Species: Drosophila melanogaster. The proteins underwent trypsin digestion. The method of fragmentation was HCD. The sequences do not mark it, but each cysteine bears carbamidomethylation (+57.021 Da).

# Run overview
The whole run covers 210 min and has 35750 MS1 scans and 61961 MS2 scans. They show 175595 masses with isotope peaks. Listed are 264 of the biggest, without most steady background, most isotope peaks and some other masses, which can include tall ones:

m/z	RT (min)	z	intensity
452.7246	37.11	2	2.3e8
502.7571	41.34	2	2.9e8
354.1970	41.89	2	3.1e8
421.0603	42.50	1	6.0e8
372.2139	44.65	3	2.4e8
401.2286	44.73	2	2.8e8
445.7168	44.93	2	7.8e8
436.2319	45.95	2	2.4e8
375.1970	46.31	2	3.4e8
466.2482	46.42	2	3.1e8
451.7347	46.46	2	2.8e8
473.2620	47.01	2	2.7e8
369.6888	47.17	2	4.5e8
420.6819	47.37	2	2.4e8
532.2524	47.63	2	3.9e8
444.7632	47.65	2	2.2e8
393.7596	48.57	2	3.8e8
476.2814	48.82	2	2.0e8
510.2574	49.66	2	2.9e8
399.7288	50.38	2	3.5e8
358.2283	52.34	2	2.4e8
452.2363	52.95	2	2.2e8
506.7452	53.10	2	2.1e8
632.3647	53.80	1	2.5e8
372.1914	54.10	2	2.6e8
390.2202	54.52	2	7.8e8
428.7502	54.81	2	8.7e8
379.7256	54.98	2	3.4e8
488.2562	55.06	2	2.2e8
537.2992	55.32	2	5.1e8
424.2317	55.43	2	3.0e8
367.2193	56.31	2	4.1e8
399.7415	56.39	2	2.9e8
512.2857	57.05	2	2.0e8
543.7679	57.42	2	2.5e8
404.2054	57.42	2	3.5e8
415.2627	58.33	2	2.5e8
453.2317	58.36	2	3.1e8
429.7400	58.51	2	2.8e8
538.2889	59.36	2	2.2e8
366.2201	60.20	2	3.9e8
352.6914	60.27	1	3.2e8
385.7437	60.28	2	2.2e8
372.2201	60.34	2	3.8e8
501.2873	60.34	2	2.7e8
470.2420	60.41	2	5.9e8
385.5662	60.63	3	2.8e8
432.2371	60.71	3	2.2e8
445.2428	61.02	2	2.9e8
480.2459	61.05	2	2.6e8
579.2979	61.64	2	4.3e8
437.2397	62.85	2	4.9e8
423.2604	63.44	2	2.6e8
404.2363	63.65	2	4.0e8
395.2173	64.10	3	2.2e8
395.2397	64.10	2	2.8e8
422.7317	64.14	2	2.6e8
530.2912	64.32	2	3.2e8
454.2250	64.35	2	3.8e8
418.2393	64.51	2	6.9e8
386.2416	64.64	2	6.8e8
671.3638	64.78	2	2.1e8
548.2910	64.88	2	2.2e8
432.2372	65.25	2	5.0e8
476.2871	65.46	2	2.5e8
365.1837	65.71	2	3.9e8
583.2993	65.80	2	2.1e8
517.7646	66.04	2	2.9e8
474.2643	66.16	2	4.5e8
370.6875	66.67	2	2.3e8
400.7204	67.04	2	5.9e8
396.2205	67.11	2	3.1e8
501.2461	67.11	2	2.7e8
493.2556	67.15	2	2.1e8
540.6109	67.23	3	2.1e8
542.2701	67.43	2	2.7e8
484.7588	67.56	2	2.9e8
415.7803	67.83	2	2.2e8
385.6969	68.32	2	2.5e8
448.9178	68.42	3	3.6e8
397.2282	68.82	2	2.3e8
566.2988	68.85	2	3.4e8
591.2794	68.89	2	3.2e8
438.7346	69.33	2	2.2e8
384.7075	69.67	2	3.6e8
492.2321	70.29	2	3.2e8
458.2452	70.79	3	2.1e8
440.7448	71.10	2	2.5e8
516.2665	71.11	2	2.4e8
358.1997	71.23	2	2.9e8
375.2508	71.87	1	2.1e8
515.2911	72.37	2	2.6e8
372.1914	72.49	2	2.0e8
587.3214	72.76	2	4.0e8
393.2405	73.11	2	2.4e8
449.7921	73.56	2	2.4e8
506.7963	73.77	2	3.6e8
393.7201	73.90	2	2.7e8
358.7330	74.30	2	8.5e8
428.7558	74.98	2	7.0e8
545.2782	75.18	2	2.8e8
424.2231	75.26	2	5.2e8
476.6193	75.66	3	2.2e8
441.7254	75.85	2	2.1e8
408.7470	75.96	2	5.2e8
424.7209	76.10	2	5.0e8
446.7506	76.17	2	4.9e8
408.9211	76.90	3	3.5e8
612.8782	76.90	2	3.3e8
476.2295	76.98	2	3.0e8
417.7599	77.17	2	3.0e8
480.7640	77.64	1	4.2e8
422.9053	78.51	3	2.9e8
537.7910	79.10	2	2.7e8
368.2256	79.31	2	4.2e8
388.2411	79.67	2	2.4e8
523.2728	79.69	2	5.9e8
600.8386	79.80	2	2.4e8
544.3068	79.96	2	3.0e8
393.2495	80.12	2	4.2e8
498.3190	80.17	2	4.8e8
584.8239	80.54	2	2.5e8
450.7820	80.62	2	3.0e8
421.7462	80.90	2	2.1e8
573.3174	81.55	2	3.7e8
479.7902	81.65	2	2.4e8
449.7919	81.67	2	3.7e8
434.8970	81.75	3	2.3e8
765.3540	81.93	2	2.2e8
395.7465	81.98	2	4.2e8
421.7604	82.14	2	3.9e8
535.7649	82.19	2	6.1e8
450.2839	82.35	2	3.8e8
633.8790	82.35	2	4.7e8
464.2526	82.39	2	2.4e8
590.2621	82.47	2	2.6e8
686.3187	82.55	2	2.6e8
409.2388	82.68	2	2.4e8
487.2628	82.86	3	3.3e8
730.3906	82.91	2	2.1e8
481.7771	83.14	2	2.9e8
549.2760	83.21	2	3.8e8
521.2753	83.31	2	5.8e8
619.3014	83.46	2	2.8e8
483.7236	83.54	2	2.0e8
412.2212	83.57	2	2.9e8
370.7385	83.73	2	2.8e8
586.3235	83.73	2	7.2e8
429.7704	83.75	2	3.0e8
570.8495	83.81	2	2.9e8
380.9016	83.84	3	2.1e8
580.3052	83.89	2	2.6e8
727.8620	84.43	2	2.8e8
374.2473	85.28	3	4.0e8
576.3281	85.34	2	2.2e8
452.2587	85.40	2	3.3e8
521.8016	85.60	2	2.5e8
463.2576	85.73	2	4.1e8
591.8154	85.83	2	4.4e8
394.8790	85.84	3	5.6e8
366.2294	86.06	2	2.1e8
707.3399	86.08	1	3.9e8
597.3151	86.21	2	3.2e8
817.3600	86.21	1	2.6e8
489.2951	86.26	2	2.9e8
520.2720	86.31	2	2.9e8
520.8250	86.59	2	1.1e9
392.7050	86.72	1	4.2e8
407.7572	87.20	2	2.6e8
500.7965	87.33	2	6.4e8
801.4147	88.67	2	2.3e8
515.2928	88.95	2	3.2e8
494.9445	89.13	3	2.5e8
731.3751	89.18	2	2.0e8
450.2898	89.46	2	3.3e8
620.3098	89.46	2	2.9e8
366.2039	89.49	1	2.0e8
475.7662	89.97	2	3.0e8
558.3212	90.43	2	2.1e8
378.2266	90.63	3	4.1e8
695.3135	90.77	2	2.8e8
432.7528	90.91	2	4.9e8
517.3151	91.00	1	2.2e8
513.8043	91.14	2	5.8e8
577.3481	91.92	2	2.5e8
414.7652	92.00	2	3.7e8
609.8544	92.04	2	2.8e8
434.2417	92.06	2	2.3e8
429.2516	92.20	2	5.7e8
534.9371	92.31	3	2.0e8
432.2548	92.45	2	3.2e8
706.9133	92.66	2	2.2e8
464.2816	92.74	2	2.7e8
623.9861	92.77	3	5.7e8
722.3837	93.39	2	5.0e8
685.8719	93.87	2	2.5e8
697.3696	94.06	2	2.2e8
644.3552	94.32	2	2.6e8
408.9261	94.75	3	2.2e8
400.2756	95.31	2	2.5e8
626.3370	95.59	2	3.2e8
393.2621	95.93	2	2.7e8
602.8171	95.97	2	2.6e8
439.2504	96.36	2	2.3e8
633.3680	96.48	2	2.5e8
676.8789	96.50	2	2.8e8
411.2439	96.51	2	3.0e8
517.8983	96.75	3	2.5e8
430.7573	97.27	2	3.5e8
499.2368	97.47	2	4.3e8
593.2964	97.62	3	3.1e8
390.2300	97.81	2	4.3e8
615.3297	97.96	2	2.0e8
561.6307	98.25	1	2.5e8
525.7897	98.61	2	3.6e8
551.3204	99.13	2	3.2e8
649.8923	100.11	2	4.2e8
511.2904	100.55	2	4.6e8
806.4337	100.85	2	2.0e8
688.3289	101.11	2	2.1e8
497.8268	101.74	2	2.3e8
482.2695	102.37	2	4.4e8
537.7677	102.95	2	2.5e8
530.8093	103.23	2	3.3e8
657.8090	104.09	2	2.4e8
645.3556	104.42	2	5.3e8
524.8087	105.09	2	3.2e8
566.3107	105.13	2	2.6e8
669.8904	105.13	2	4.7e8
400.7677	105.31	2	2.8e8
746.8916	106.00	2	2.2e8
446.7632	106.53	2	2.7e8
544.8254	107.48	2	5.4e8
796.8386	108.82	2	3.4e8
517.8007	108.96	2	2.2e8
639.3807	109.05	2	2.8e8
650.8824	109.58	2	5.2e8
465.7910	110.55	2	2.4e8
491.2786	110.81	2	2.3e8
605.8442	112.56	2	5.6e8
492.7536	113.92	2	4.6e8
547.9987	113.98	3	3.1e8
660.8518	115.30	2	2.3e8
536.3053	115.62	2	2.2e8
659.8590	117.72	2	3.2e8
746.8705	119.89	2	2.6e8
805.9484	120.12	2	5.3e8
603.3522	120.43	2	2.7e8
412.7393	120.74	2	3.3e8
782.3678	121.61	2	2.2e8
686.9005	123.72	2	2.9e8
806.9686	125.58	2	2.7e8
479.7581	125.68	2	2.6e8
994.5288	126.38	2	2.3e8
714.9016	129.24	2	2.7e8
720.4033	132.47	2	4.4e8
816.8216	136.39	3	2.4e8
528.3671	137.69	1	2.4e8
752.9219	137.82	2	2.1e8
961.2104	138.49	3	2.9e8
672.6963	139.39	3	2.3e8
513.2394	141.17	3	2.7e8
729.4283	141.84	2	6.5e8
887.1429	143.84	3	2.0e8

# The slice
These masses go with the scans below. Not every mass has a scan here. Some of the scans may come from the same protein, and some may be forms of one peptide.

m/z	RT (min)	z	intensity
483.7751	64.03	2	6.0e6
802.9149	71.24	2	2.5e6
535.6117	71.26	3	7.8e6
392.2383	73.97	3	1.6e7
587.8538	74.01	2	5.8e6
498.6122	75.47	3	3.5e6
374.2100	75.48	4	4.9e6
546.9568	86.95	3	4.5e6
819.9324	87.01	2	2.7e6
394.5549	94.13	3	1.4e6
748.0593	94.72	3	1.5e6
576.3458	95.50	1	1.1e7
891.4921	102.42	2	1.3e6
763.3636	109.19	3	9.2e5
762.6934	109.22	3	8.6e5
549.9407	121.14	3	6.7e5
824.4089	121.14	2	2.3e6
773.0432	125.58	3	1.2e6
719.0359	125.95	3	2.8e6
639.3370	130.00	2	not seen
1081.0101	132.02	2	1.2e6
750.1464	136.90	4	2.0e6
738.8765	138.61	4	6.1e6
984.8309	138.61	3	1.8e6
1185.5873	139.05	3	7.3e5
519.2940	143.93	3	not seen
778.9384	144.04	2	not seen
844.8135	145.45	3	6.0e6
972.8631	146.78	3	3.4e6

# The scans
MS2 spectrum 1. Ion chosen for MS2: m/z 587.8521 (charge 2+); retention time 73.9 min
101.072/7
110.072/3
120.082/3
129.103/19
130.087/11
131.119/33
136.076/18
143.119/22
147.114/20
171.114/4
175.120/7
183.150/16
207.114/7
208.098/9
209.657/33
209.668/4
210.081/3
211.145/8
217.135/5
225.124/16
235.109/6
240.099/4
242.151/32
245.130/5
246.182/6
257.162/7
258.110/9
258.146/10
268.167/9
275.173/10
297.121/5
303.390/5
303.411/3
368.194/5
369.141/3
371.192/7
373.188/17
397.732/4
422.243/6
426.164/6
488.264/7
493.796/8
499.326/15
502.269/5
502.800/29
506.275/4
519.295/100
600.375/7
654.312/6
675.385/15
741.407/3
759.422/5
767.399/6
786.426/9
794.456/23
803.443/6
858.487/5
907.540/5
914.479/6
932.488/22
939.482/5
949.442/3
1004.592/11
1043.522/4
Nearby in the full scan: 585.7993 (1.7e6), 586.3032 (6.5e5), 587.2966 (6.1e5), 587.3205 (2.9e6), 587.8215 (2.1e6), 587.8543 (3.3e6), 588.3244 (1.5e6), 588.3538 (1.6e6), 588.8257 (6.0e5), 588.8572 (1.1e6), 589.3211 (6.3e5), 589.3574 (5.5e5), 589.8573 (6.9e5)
Fragment ions: 147.114: y1 +K | 246.182: y2 +V | 499.326: y5 +PGV | 600.375: y6 +T | 794.456: y8 +GH | 397.732: y8²⁺ | 907.540: y9 +L | 1004.592: y10 +P | 502.800: y10²⁺ | 171.114: b2 +GI | 268.167: b3 +P | 129.103: y1-H2O | 130.087: y1-NH3 | 493.796: y10-H2O²⁺ | 143.119: a2 | 506.275: int. PLGHT | 110.072: immonium H
Proposed peptide: GIPLGHTPGVVK [99%]
From: Glyoxylate reductase/hydroxypyruvate reductase (CCG31673, Q9VII9)
Looks chimeric with: LQEQGVPFQK/2 at m/z 587.32, with 242.151: b2 | 275.173: y2 | 371.192: b3 | 422.243: y3 | 519.295: y4 | 675.385: y6 | 803.443: y7 | 932.488: y8

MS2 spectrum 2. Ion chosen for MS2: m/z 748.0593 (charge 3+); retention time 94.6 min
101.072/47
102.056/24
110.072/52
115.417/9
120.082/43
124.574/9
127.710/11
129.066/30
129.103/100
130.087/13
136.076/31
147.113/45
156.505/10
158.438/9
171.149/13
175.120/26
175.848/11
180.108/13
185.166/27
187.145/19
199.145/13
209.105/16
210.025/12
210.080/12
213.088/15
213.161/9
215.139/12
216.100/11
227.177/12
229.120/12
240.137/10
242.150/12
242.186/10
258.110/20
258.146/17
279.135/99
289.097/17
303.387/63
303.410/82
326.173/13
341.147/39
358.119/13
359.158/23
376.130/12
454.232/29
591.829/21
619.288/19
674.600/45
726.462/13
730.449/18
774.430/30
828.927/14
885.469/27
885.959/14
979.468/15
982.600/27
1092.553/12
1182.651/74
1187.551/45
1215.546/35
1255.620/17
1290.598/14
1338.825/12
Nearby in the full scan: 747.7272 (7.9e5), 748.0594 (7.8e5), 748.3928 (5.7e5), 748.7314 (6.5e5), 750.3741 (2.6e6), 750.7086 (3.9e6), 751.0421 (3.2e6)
Fragment ions: 147.113: y1 +K | 1182.651: y10 | 591.829: y10²⁺ | 828.927: y14²⁺ | 885.469: y15²⁺ +I | 129.066: b2 +GA | 258.110: b3 +E | 359.158: b4 +T | 129.103: y1-H2O | 130.087: y1-NH3 | 258.146: y2-NH3 | 341.147: b4-H2O | 454.232: b5-H2O | 101.072: a2 | 358.119: int. CQS-H2O | 376.130: int. CQS | 102.056: immonium E
Proposed peptide: GAETIICQSVPPSRDEILQK via the M+1 peak [90%]
From: Glyoxylate reductase/hydroxypyruvate reductase (CCG31673, Q9VII9)

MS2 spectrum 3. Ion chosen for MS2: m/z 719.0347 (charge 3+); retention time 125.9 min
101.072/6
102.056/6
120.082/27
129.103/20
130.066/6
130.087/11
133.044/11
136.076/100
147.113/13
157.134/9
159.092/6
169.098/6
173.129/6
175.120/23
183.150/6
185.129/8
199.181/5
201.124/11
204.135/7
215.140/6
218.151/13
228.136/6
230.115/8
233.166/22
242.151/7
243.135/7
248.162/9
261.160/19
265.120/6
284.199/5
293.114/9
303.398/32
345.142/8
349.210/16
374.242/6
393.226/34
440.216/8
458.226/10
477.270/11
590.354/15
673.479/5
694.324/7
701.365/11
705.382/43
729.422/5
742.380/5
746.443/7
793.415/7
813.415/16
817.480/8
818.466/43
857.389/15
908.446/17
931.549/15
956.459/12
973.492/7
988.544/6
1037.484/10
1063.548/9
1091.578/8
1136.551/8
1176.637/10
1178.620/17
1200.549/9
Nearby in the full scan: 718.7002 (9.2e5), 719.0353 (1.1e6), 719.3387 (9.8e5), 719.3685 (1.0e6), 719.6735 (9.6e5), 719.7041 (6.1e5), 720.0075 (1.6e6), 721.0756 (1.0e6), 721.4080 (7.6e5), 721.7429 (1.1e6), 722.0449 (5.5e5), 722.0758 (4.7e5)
Fragment ions: 147.113: y1 +K | 248.162: y2 +T | 349.210: y3 +T | 477.270: y4 +Q | 590.354: y5 +I | 705.382: y6 +D | 818.466: y7 +I | 931.549: y8 +L | 1091.578: y9 +C | 1178.620: y10 +S | 201.124: b2 +IS | 458.226: b5 +EGA | 742.380: b8 +IGN | 813.415: b9 +A | 129.103: y1-H2O | 130.087: y1-NH3 | 440.216: b5-H2O | 173.129: a2 | 157.134: int. AI-CO | 185.129: int. AI | 230.115: int. QT | 242.151: int. IQ | 345.142: int. SEGA | 101.072: immonium Q | 102.056: immonium E | 133.044: immonium C(cam) | 136.076: immonium Y
Proposed peptide: ISEGAIGNAYSCLIDIQTTK via the M+1 peak [99%]
From: Leucine-rich PPR motif-containing protein, mitochondrial (bsf, Q9VJ86)

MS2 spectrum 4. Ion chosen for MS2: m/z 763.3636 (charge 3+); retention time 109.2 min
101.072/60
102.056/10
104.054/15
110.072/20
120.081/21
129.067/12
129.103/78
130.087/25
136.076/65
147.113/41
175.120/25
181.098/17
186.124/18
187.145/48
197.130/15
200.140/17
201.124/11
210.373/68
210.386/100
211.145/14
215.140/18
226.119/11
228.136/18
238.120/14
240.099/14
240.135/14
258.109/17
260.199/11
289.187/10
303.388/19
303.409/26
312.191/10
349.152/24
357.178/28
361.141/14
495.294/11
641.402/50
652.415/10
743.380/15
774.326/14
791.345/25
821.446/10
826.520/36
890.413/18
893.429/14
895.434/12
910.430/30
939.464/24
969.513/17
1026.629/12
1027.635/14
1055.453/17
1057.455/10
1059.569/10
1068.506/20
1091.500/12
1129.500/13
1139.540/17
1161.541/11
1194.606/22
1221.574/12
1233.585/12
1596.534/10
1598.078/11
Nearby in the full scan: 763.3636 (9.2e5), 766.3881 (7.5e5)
Fragment ions: 147.113: y1 +K | 260.199: y2 +I | 939.464: y7 | 1068.506: y8 +E | 1139.540: y9 +A | 791.345: b7 | 890.413: b8 +V | 129.103: y1-H2O | 130.087: y1-NH3 | 1129.500: b10-H2O | 101.072: a1 | 357.178: int. VEQ | 102.056: immonium E | 110.072: immonium H | 136.076: immonium Y
Proposed peptide: QHQNPDAVEQAEYCLNEIK via the M+2 peak [90%]
From: Tetratricopeptide repeat protein 19 homolog, mitochondrial (Ttc19, Q8SYD0)

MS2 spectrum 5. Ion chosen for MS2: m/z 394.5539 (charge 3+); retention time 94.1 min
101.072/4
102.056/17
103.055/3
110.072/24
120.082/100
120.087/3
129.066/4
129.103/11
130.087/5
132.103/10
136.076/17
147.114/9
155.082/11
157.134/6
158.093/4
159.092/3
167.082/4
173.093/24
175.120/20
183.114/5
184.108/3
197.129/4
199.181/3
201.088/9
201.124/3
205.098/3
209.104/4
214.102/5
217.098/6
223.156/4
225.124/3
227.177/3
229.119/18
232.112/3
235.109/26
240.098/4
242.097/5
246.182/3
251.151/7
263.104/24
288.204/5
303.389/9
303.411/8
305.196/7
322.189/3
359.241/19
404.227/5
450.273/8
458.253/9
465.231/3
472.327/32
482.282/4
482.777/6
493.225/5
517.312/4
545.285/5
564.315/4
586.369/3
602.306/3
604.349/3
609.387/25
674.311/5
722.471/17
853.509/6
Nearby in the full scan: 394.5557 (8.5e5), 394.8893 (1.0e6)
Fragment ions: 175.120: y1 +R | 288.204: y2 +L | 359.241: y3 +A | 472.327: y4 +L | 609.387: y5 +H | 305.196: y5²⁺ | 722.471: y6 +L | 853.509: y7 +M | 201.088: b2 +AE | 158.093: y1-NH3 | 482.777: y8-NH3²⁺ | 173.093: a2 | 322.189: int. HLA | 101.072: immonium Q | 102.056: immonium E | 110.072: immonium H
Proposed peptide: AEQMLHLALR [99%]
From: Tetratricopeptide repeat protein 19 homolog, mitochondrial (Ttc19, Q8SYD0)

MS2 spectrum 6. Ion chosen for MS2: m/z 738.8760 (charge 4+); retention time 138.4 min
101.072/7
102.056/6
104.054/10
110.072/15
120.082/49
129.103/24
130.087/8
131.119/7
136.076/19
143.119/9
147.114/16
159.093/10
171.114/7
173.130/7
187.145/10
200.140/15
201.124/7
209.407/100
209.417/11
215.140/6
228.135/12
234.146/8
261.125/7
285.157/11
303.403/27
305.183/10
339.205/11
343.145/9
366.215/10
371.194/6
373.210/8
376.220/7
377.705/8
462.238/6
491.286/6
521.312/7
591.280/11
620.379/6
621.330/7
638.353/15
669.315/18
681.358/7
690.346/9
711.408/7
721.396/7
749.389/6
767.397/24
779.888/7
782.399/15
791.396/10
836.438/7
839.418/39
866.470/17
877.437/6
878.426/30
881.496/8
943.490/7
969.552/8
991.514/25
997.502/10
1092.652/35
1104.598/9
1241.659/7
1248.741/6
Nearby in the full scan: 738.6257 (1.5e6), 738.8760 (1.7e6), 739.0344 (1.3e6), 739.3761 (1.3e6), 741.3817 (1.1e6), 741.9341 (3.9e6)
Fragment ions: 147.114: y1 +K | 234.146: y2 +S | 305.183: y3 +A | 376.220: y4 +A | 690.346: y7 +GQE | 791.396: y8 +T | 878.426: y9 +S | 991.514: y10 +I | 1104.598: y11 +L | 1241.659: y12 +H | 621.330: y12²⁺ | 779.888: y14²⁺ +WM | 836.438: y15²⁺ +L | 669.315: b6 | 782.399: b7 +L | 839.418: b8 +G | 591.280: b11²⁺ +PMN | 129.103: y1-H2O | 130.087: y1-NH3 | 343.145: int. PMN | 101.072: immonium Q | 102.056: immonium E | 104.054: immonium M | 110.072: immonium H | 120.082: immonium F | 159.093: immonium W
Proposed peptide: FAAHNQLGPMNVLWMHLISTGQEAASK via the M+1 peak [95%]
From: Leucine-rich PPR motif-containing protein, mitochondrial (bsf, Q9VJ86)

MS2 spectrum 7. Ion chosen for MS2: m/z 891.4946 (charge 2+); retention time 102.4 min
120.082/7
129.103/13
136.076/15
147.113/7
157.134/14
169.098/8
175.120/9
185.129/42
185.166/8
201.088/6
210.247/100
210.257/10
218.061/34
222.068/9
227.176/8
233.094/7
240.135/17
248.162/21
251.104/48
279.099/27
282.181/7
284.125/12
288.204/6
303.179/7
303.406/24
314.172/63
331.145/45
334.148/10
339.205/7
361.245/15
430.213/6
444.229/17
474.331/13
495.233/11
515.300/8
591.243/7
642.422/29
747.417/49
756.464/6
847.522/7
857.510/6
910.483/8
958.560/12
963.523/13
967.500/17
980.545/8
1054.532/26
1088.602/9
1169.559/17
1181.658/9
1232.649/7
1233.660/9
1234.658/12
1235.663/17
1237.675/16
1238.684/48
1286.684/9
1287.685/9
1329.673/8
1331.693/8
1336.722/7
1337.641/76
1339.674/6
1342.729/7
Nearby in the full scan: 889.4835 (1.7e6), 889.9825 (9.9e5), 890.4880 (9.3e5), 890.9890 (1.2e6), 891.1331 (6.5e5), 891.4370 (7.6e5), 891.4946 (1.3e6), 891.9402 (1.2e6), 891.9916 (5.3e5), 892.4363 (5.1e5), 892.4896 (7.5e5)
Fragment ions: nothing assigned
Proposed peptide: no reliable match

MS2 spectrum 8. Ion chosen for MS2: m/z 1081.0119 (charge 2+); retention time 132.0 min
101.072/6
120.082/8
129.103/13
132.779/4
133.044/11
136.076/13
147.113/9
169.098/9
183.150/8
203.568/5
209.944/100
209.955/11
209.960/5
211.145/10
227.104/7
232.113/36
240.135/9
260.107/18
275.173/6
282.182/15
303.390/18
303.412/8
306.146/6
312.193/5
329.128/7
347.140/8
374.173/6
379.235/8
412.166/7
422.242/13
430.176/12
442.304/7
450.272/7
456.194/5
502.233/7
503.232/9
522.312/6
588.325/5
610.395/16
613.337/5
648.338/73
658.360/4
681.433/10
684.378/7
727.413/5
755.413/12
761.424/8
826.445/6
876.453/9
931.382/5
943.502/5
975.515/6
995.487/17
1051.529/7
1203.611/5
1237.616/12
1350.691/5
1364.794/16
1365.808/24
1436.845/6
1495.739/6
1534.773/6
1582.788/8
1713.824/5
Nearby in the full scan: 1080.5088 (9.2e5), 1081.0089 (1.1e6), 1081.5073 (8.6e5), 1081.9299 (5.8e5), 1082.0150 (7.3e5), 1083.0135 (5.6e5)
Fragment ions: 147.113: y1 +K | 275.173: y2 +Q | 422.242: y3 +F | 648.338: y5 +PE | 761.424: y6 +I | 876.453: y7 +D | 975.515: y8 +V | 1237.616: y10 +DF | 1350.691: y11 +I | 260.107: b2 +CV | 347.140: b3 +S | 129.103: y1-H2O | 329.128: b3-H2O | 430.176: b4-H2O | 133.044: a1 | 232.113: a2 | 374.173: int. PEF | 502.233: int. PEFQ | 101.072: immonium Q | 120.082: immonium F | 503.232: int. PEFQ 13C
Proposed peptide: CVSTMSSGIDFVDIPEFQK via the M+1 peak [99%]
From: Glyoxylate reductase/hydroxypyruvate reductase (CCG31673, Q9VII9)

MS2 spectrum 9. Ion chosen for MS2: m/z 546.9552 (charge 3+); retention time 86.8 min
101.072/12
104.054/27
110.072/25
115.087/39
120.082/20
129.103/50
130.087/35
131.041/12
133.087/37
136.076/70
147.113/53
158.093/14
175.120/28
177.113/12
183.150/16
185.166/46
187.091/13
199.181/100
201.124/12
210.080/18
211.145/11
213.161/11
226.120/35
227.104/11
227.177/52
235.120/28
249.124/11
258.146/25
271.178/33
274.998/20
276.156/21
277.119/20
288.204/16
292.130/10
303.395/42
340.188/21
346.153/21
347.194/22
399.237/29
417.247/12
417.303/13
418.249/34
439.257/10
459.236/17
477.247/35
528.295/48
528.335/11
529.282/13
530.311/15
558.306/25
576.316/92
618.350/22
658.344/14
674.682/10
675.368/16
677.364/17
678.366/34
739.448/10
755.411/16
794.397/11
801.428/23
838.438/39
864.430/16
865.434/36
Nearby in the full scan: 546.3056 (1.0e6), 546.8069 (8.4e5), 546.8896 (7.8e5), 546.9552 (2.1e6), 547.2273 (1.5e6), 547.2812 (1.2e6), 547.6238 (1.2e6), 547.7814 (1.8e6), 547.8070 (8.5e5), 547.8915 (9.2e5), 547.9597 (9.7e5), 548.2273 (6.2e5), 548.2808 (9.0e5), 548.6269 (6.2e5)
Fragment ions: 147.113: y1 +K | 276.156: y2 +E | 347.194: y3 +A | 675.368: y6 +QSL | 838.438: y7 +Y | 235.120: b2 +HP | 477.247: b4 +EL | 576.316: b5 +V | 801.428: b7 +PQ | 129.103: y1-H2O | 130.087: y1-NH3 | 258.146: y2-H2O | 658.344: y6-NH3 | 346.153: b3-H2O | 459.236: b4-H2O | 558.306: b5-H2O | 340.188: int. PEL | 439.257: int. PELV | 101.072: immonium Q | 110.072: immonium H | 136.076: immonium Y
Proposed peptide: HPELVPQYQSLAEK [99%]
From: Leucine-rich PPR motif-containing protein, mitochondrial (bsf, Q9VJ86)

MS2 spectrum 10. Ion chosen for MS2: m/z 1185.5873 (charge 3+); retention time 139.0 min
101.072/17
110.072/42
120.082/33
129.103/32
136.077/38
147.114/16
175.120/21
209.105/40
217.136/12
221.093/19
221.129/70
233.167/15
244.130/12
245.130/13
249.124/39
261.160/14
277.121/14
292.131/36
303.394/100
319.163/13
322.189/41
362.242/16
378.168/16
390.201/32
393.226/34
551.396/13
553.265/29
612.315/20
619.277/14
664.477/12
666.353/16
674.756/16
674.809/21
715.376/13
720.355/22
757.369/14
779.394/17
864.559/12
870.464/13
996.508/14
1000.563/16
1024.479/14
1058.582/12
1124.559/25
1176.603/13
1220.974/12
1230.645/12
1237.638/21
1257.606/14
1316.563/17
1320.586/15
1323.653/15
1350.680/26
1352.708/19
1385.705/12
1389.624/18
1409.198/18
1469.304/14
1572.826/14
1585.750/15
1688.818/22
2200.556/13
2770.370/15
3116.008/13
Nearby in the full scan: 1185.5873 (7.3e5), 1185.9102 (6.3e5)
Fragment ions: 147.114: y1 +K | 362.242: y3 +SK | 720.355: y6 +NED | 996.508: y8 +YL | 1124.559: y9 +Q | 1237.638: y10 +L | 1323.653: y23²⁺ | 249.124: b2 +TF | 378.168: b3 +E | 129.103: y1-H2O | 619.277: b6-H2O | 221.129: a2 | 244.130: int. TAA | 101.072: immonium Q | 120.082: immonium F | 136.077: immonium Y
Proposed peptide: TFESTATGLTAAQCSQVLSSEFLQYLNEDSKK via the M+1 peak [85%]
From: Mitochondrial nucleoid factor 1 (Dmel\CG46459, A0A6H2EGA2)

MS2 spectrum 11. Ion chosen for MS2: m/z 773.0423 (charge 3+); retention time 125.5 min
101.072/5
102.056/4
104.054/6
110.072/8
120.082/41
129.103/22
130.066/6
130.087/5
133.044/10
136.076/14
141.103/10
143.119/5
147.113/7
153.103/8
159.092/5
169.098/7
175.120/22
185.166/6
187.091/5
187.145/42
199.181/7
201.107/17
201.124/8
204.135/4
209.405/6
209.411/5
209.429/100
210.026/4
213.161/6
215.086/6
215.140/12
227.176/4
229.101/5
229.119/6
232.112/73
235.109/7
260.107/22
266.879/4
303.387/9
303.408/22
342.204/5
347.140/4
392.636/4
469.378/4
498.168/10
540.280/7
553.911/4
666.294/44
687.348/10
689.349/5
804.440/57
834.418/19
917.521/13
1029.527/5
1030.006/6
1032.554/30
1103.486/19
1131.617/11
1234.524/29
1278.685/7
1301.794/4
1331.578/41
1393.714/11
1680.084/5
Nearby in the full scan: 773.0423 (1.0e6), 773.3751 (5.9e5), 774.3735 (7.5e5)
Fragment ions: 175.120: y1 +R | 804.440: y6 | 917.521: y7 +I | 1032.554: y8 +D | 1131.617: y9 +V | 1278.685: y10 +F | 1393.714: y11 +D | 260.107: b2 +CV | 347.140: b3 +S | 133.044: a1 | 232.112: a2 | 101.072: immonium Q | 102.056: immonium E | 104.054: immonium M | 120.082: immonium F
Proposed peptide: CVSTMSSGIDFVDIPEFQKR via the M+1 peak [90%]
From: Glyoxylate reductase/hydroxypyruvate reductase (CCG31673, Q9VII9)

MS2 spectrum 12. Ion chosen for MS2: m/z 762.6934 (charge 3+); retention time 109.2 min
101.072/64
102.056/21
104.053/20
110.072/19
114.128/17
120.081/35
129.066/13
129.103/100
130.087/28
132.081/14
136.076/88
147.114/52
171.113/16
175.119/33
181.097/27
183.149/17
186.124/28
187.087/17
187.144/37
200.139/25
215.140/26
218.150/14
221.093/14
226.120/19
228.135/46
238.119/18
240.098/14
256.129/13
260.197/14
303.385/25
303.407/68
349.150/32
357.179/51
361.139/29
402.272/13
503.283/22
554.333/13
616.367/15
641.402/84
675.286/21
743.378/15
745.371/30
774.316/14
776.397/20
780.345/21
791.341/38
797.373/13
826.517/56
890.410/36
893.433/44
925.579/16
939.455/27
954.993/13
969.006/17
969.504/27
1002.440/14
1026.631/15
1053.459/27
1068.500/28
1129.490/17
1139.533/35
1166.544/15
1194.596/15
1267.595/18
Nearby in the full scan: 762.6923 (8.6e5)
Fragment ions: 147.114: y1 +K | 260.197: y2 +I | 503.283: y4 +NE | 616.367: y5 +L | 776.397: y6 +C | 939.455: y7 +Y | 1068.500: y8 +E | 1139.533: y9 +A | 1267.595: y10 +Q | 791.341: b7 | 890.410: b8 +V | 129.103: y1-H2O | 130.087: y1-NH3 | 774.316: b7-NH3 | 1129.490: b10-H2O | 101.072: a1 | 357.179: int. VEQ | 102.056: immonium E | 110.072: immonium H | 136.076: immonium Y
Proposed peptide: QHQNPDAVEQAEYCLNEIK [99%]
From: Tetratricopeptide repeat protein 19 homolog, mitochondrial (Ttc19, Q8SYD0)

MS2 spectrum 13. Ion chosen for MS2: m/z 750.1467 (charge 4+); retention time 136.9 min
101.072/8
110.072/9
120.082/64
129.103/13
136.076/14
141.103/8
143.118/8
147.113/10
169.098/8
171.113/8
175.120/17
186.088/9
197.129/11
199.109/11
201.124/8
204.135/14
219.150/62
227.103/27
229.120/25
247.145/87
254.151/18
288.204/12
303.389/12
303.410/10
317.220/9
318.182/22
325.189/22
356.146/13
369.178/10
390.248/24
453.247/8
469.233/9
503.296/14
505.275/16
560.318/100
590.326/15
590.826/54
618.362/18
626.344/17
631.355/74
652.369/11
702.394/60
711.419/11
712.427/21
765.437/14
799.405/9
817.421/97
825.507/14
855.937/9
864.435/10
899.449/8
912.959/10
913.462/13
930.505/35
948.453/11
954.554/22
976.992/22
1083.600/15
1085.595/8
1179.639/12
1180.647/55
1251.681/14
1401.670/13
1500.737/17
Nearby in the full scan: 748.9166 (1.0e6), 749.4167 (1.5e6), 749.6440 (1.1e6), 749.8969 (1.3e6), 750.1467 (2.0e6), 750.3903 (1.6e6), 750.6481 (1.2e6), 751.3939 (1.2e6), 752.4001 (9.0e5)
Fragment ions: 175.120: y1 +R | 288.204: y2 +L | 503.296: y4 +SQ | 560.318: y5 +G | 631.355: y6 +A | 702.394: y7 +A | 817.421: y8 +D | 930.505: y9 +L | 197.129: b2 +VP | 254.151: b3 +G | 652.369: b7 | 1500.737: b13 | 799.405: b14²⁺ +P | 855.937: b15²⁺ +L | 912.959: b16²⁺ +N | 976.992: b18²⁺ +AG | 143.118: int. GI-CO | 171.113: int. GI | 186.088: int. NA | 201.124: int. LD-CO | 229.120: int. LD | 325.189: int. PLN | 369.178: int. PGVD | 453.247: int. QPLN | 101.072: immonium Q | 110.072: immonium H | 136.076: immonium Y | 913.462: b16²⁺ 13C
Proposed peptide: VPGVDAIYWAHYQPLNAGILDAAGSQLR via the M+2 peak [98%]
From: Glyoxylate reductase/hydroxypyruvate reductase (CCG31673, Q9VII9)

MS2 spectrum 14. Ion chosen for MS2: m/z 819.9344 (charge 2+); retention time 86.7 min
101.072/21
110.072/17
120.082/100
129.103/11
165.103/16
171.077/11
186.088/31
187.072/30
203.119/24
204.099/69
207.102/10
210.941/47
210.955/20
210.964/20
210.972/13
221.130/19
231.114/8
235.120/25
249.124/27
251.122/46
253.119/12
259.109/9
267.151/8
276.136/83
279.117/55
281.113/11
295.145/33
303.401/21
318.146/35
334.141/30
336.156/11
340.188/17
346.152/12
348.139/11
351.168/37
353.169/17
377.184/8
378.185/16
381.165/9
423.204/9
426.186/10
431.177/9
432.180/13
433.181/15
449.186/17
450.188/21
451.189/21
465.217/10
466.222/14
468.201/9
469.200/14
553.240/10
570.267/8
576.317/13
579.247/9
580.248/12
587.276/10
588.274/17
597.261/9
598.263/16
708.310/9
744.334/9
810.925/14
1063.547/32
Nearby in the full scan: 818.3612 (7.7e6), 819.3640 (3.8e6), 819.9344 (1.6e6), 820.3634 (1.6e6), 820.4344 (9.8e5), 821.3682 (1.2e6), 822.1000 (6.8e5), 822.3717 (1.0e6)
Fragment ions: 1063.547: y9 | 235.120: b2 +HP | 576.317: b5 +ELV | 129.103: y1-H2O | 346.152: b3-H2O | 810.925: precursor-H2O²⁺ | 101.072: immonium Q | 110.072: immonium H
Proposed peptide: HPELVPQYQSLAEK [60%]
From: Leucine-rich PPR motif-containing protein, mitochondrial (bsf, Q9VJ86), if the peptide is right

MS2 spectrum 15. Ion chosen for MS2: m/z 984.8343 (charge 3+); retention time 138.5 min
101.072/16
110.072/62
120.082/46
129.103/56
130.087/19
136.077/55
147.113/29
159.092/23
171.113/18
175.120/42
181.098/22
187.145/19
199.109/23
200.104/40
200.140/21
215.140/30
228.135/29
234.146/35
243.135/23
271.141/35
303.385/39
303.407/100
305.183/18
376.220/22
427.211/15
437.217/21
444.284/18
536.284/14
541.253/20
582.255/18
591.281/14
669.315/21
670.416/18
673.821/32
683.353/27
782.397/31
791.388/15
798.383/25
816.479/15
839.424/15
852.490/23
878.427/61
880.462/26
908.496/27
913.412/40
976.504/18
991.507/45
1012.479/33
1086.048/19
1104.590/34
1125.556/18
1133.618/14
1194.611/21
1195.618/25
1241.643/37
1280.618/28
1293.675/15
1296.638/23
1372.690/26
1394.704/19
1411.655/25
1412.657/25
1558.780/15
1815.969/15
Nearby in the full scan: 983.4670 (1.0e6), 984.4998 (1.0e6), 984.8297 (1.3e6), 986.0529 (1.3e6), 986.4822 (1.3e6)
Fragment ions: 147.113: y1 +K | 234.146: y2 +S | 305.183: y3 +A | 376.220: y4 +A | 791.388: y8 | 878.427: y9 +S | 991.507: y10 +I | 1104.590: y11 +L | 1241.643: y12 +H | 1372.690: y13 +M | 1558.780: y14 +W | 427.211: b4 | 541.253: b5 +N | 669.315: b6 +Q | 782.397: b7 +L | 839.424: b8 +G | 591.281: b11²⁺ +PMN | 1280.618: b12 +V | 129.103: y1-H2O | 130.087: y1-NH3 | 101.072: immonium Q | 110.072: immonium H | 120.082: immonium F | 159.092: immonium W
Proposed peptide: FAAHNQLGPMNVLWMHLISTGQEAASK via the M+1 peak [98%]
From: Leucine-rich PPR motif-containing protein, mitochondrial (bsf, Q9VJ86)

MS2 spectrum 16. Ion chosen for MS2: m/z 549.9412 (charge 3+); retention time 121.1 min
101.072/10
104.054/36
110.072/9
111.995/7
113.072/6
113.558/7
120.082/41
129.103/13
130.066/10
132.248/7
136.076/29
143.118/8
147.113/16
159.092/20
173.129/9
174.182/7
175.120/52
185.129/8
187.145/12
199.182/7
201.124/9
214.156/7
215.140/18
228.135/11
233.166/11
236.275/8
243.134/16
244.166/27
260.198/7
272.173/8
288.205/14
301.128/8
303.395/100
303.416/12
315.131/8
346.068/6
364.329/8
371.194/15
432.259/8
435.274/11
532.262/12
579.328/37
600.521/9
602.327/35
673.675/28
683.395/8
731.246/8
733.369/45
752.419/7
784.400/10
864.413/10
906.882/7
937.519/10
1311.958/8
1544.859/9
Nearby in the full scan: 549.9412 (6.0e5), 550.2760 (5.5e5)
Fragment ions: 175.120: y1 +R | 288.205: y2 +I | 602.327: y5 +GQE | 733.369: y6 +M | 864.413: y7 +M | 243.134: b2 +IE | 371.194: b3 +Q | 784.400: b6 +INW | 215.140: a2 | 315.131: int. GQE | 101.072: immonium Q | 104.054: immonium M | 159.092: immonium W
Proposed peptide: IEQINWMMGQEIR [99%]
From: Glyoxylate reductase/hydroxypyruvate reductase (CCG31673, Q9VII9)

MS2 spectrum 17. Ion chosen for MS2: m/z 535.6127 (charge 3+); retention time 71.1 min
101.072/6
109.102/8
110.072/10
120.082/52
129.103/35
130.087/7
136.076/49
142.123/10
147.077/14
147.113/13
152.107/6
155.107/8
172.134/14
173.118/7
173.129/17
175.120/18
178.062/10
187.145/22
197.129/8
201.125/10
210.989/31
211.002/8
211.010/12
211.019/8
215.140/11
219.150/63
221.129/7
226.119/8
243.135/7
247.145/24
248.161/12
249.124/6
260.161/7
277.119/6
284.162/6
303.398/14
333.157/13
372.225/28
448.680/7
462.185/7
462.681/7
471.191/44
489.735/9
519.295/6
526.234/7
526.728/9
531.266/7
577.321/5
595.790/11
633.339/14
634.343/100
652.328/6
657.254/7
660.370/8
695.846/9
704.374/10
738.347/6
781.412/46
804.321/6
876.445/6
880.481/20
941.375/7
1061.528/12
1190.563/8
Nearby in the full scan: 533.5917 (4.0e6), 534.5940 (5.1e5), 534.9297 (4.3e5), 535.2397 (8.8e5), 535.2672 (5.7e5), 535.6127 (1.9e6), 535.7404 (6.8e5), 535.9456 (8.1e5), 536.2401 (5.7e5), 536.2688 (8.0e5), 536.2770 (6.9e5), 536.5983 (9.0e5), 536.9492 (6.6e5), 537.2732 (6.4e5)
Fragment ions: 175.120: y1 +R | 660.370: y5 | 876.445: y7 +TD | 1061.528: y10 +GGA | 531.266: y10²⁺ | 1190.563: y11 +E | 595.790: y11²⁺ | 652.328: y12²⁺ +L | 695.846: y13²⁺ +S | 215.140: b2 +LT | 197.129: b2-H2O | 284.162: b3-H2O | 187.145: a2
Proposed peptide: LTSLEGGATDKELDR [90%]
From: Mitochondrial nucleoid factor 1 (Dmel\CG46459, A0A6H2EGA2)

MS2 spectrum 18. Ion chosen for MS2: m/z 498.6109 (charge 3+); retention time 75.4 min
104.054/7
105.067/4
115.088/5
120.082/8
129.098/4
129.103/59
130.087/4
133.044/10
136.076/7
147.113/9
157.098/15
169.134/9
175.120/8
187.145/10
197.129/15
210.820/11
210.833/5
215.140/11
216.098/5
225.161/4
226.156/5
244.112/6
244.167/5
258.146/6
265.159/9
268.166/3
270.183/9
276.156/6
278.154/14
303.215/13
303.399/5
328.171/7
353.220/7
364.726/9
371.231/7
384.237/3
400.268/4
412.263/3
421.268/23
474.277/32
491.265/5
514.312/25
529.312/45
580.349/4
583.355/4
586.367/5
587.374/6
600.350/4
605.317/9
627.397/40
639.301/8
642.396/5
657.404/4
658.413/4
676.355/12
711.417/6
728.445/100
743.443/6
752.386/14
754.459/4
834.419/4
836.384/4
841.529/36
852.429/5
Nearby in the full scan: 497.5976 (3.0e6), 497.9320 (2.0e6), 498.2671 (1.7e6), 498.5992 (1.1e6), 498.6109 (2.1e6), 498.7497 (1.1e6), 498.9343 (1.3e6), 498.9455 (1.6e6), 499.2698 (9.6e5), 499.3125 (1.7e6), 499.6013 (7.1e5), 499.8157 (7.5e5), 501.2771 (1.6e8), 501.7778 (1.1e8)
Fragment ions: 175.120: y1 +R | 303.215: y2 +K | 529.312: y4 +PE | 265.159: y4²⁺ | 642.396: y5 +I | 743.443: y6 +T | 216.098: b2 +SQ | 491.265: b4 +KF | 852.429: b7 +PYT | 834.419: b7-H2O | 120.082: immonium F | 136.076: immonium Y
Proposed peptide: SQKFPYTIPEKR [99%]
From: Leucine-rich PPR motif-containing protein, mitochondrial (bsf, Q9VJ86)

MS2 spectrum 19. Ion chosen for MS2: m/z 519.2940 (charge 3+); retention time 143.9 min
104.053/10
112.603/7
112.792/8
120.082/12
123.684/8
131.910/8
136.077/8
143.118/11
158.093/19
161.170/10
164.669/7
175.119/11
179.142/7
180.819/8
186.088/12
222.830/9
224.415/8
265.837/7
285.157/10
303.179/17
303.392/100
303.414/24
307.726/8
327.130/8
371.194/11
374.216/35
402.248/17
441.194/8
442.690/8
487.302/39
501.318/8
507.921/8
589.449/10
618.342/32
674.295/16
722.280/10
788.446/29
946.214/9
Fragment ions: 175.119: y1 +R | 303.179: y3 +AG | 374.216: y4 +A | 487.302: y5 +I | 618.342: y6 +M | 788.446: y8 +GL | 186.088: b2 +NA | 285.157: b3 +V | 158.093: a2 | 371.194: int. ADLA | 104.053: immonium M
Proposed peptide: NAVADLAIGLMIAAGR [99%]
From: Glyoxylate reductase/hydroxypyruvate reductase (CCG31673, Q9VII9)

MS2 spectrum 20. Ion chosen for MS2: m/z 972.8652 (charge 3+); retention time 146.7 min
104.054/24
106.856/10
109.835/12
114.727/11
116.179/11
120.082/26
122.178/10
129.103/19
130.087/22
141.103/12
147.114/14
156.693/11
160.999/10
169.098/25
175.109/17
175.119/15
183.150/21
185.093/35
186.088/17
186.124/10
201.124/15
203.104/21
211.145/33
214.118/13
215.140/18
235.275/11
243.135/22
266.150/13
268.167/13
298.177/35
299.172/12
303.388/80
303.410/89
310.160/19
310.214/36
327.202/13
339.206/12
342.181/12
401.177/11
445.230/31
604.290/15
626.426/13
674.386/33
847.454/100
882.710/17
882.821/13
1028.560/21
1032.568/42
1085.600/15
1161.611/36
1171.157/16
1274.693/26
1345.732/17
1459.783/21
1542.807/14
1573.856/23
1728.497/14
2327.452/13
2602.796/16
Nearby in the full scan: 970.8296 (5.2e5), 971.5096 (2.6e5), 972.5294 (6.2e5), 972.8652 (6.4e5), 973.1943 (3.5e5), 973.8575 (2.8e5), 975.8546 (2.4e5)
Fragment ions: 847.454: y7 | 1032.568: y9 +GK | 1161.611: y10 +E | 1274.693: y11 +I | 1345.732: y12 +A | 1459.783: y13 +N | 1028.560: y19²⁺ | 203.104: b2 +TT | 445.230: b4 +IE | 185.093: b2-H2O | 298.177: b3-H2O | 175.109: a2 | 299.172: int. LNA | 342.181: int. NNI | 104.054: immonium M
Proposed peptide: TTIEMGLLAANNILNAIEGKPMIRPAY via the M+2 peak [85%]
From: Glyoxylate reductase/hydroxypyruvate reductase (CCG31673, Q9VII9)

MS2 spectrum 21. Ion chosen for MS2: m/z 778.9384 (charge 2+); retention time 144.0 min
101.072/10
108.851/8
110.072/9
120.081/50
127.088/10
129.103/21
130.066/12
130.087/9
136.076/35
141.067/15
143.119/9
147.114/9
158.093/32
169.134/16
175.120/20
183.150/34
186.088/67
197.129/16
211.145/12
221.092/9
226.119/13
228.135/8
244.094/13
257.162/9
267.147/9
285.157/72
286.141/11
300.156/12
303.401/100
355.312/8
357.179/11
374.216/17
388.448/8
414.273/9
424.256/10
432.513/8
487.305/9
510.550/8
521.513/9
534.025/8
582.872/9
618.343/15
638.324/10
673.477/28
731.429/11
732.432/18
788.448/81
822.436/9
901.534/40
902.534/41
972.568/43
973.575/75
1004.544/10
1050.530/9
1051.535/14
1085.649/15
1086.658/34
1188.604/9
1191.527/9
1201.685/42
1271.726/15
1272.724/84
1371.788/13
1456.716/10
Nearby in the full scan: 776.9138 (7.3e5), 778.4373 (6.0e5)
Fragment ions: 175.120: y1 +R | 374.216: y4 +AAG | 487.305: y5 +I | 618.343: y6 +M | 731.429: y7 +L | 788.448: y8 +G | 901.534: y9 +I | 972.568: y10 +A | 1085.649: y11 +L | 1271.726: y13 +AD | 186.088: b2 +NA | 285.157: b3 +V | 267.147: b3-H2O | 638.324: b7-NH3 | 158.093: a2 | 257.162: a3 | 286.141: int. VAD | 300.156: int. ADL | 357.179: int. AVAD | 732.432: y7 13C | 902.534: y9 13C | 973.575: y10 13C | 1086.658: y11 13C | 1272.724: y13 13C
Proposed peptide: NAVADLAIGLMIAAGR via the M+1 peak [99%]
From: Glyoxylate reductase/hydroxypyruvate reductase (CCG31673, Q9VII9)

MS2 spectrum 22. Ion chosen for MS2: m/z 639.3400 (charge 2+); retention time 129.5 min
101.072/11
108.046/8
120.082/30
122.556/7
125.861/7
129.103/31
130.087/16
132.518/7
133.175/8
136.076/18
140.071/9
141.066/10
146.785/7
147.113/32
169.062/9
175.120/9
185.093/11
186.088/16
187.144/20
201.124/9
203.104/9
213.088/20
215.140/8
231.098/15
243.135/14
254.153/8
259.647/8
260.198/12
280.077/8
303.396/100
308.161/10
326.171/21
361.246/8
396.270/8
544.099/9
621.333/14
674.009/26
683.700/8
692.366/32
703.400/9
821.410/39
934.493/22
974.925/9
Fragment ions: 147.113: y1 +K | 361.246: y3 +LT | 621.333: y5 +ME | 692.366: y6 +A | 821.410: y7 +E | 934.493: y8 +L | 231.098: b2 +ET | 129.103: y1-H2O | 130.087: y1-NH3 | 213.088: b2-H2O | 326.171: b3-H2O | 203.104: a2
Proposed peptide: ETLLEAMELTK [98%]
From: Tetratricopeptide repeat protein 19 homolog, mitochondrial (Ttc19, Q8SYD0)

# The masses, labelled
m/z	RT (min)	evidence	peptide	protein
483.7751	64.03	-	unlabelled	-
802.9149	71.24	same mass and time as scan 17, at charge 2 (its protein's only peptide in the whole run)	LTSLEGGATDKELDR	Mitochondrial nucleoid factor 1 (A0A6H2EGA2) (rests on one peptide)
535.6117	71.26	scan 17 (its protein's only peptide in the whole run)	LTSLEGGATDKELDR	Mitochondrial nucleoid factor 1 (A0A6H2EGA2) (rests on one peptide)
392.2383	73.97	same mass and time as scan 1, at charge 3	GIPLGHTPGVVK	Glyoxylate reductase/hydroxypyruvate reductase (Q9VII9)
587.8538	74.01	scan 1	GIPLGHTPGVVK	Glyoxylate reductase/hydroxypyruvate reductase (Q9VII9)
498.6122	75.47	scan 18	SQKFPYTIPEKR	bsf
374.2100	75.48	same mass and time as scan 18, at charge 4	SQKFPYTIPEKR	bsf
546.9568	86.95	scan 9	HPELVPQYQSLAEK	bsf
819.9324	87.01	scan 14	HPELVPQYQSLAEK (uncertain)	bsf, if the peptide is right
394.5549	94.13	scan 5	AEQMLHLALR	Ttc19
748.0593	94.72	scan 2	GAETIICQSVPPSRDEILQK via the M+1 peak	Glyoxylate reductase/hydroxypyruvate reductase (Q9VII9)
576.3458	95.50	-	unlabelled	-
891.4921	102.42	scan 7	unlabelled	-
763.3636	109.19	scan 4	QHQNPDAVEQAEYCLNEIK via the M+2 peak	Ttc19
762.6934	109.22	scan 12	QHQNPDAVEQAEYCLNEIK	Ttc19
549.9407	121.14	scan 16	IEQINWMMGQEIR	Glyoxylate reductase/hydroxypyruvate reductase (Q9VII9)
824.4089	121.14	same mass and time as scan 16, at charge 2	IEQINWMMGQEIR	Glyoxylate reductase/hydroxypyruvate reductase (Q9VII9)
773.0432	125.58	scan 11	CVSTMSSGIDFVDIPEFQKR via the M+1 peak	Glyoxylate reductase/hydroxypyruvate reductase (Q9VII9)
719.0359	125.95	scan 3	ISEGAIGNAYSCLIDIQTTK via the M+1 peak	bsf
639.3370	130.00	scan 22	ETLLEAMELTK	Ttc19
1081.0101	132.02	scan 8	CVSTMSSGIDFVDIPEFQK via the M+1 peak	Glyoxylate reductase/hydroxypyruvate reductase (Q9VII9)
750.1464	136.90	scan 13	VPGVDAIYWAHYQPLNAGILDAAGSQLR via the M+2 peak	Glyoxylate reductase/hydroxypyruvate reductase (Q9VII9)
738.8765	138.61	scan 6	FAAHNQLGPMNVLWMHLISTGQEAASK via the M+1 peak	bsf
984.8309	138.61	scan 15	FAAHNQLGPMNVLWMHLISTGQEAASK via the M+1 peak	bsf
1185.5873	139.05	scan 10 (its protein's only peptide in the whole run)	TFESTATGLTAAQCSQVLSSEFLQYLNEDSKK via the M+1 peak	Mitochondrial nucleoid factor 1 (A0A6H2EGA2) (rests on one peptide)
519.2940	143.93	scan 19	NAVADLAIGLMIAAGR	Glyoxylate reductase/hydroxypyruvate reductase (Q9VII9)
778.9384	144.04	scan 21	NAVADLAIGLMIAAGR via the M+1 peak	Glyoxylate reductase/hydroxypyruvate reductase (Q9VII9)
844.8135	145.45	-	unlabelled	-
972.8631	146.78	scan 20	TTIEMGLLAANNILNAIEGKPMIRPAY via the M+2 peak	Glyoxylate reductase/hydroxypyruvate reductase (Q9VII9)

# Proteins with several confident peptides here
- Scans 1, 2, 8, 11, 13, 16, 19, 20 and 21: 8 peptides of Glyoxylate reductase/hydroxypyruvate reductase (CCG31673, Q9VII9). These scans cover residues 29-124, 140-152 and 300-326 of its 326 residues.
- Scans 3, 6, 9, 15 and 18: 4 peptides of Leucine-rich PPR motif-containing protein, mitochondrial (bsf, Q9VJ86). These scans cover residues 1226-1266, 1309-1328 and 1366-1377 of its 1412 residues. Scan 14 may belong here too.
- Scans 4, 5, 12 and 22: 3 peptides of Tetratricopeptide repeat protein 19 homolog, mitochondrial (Ttc19, Q8SYD0). These scans cover residues 116-125, 291-301 and 342-360 of its 369 residues.
- Scans 10 and 17: 2 peptides of Mitochondrial nucleoid factor 1 (Dmel\CG46459, A0A6H2EGA2). These scans cover residues 37-51 and 71-102 of its 104 residues.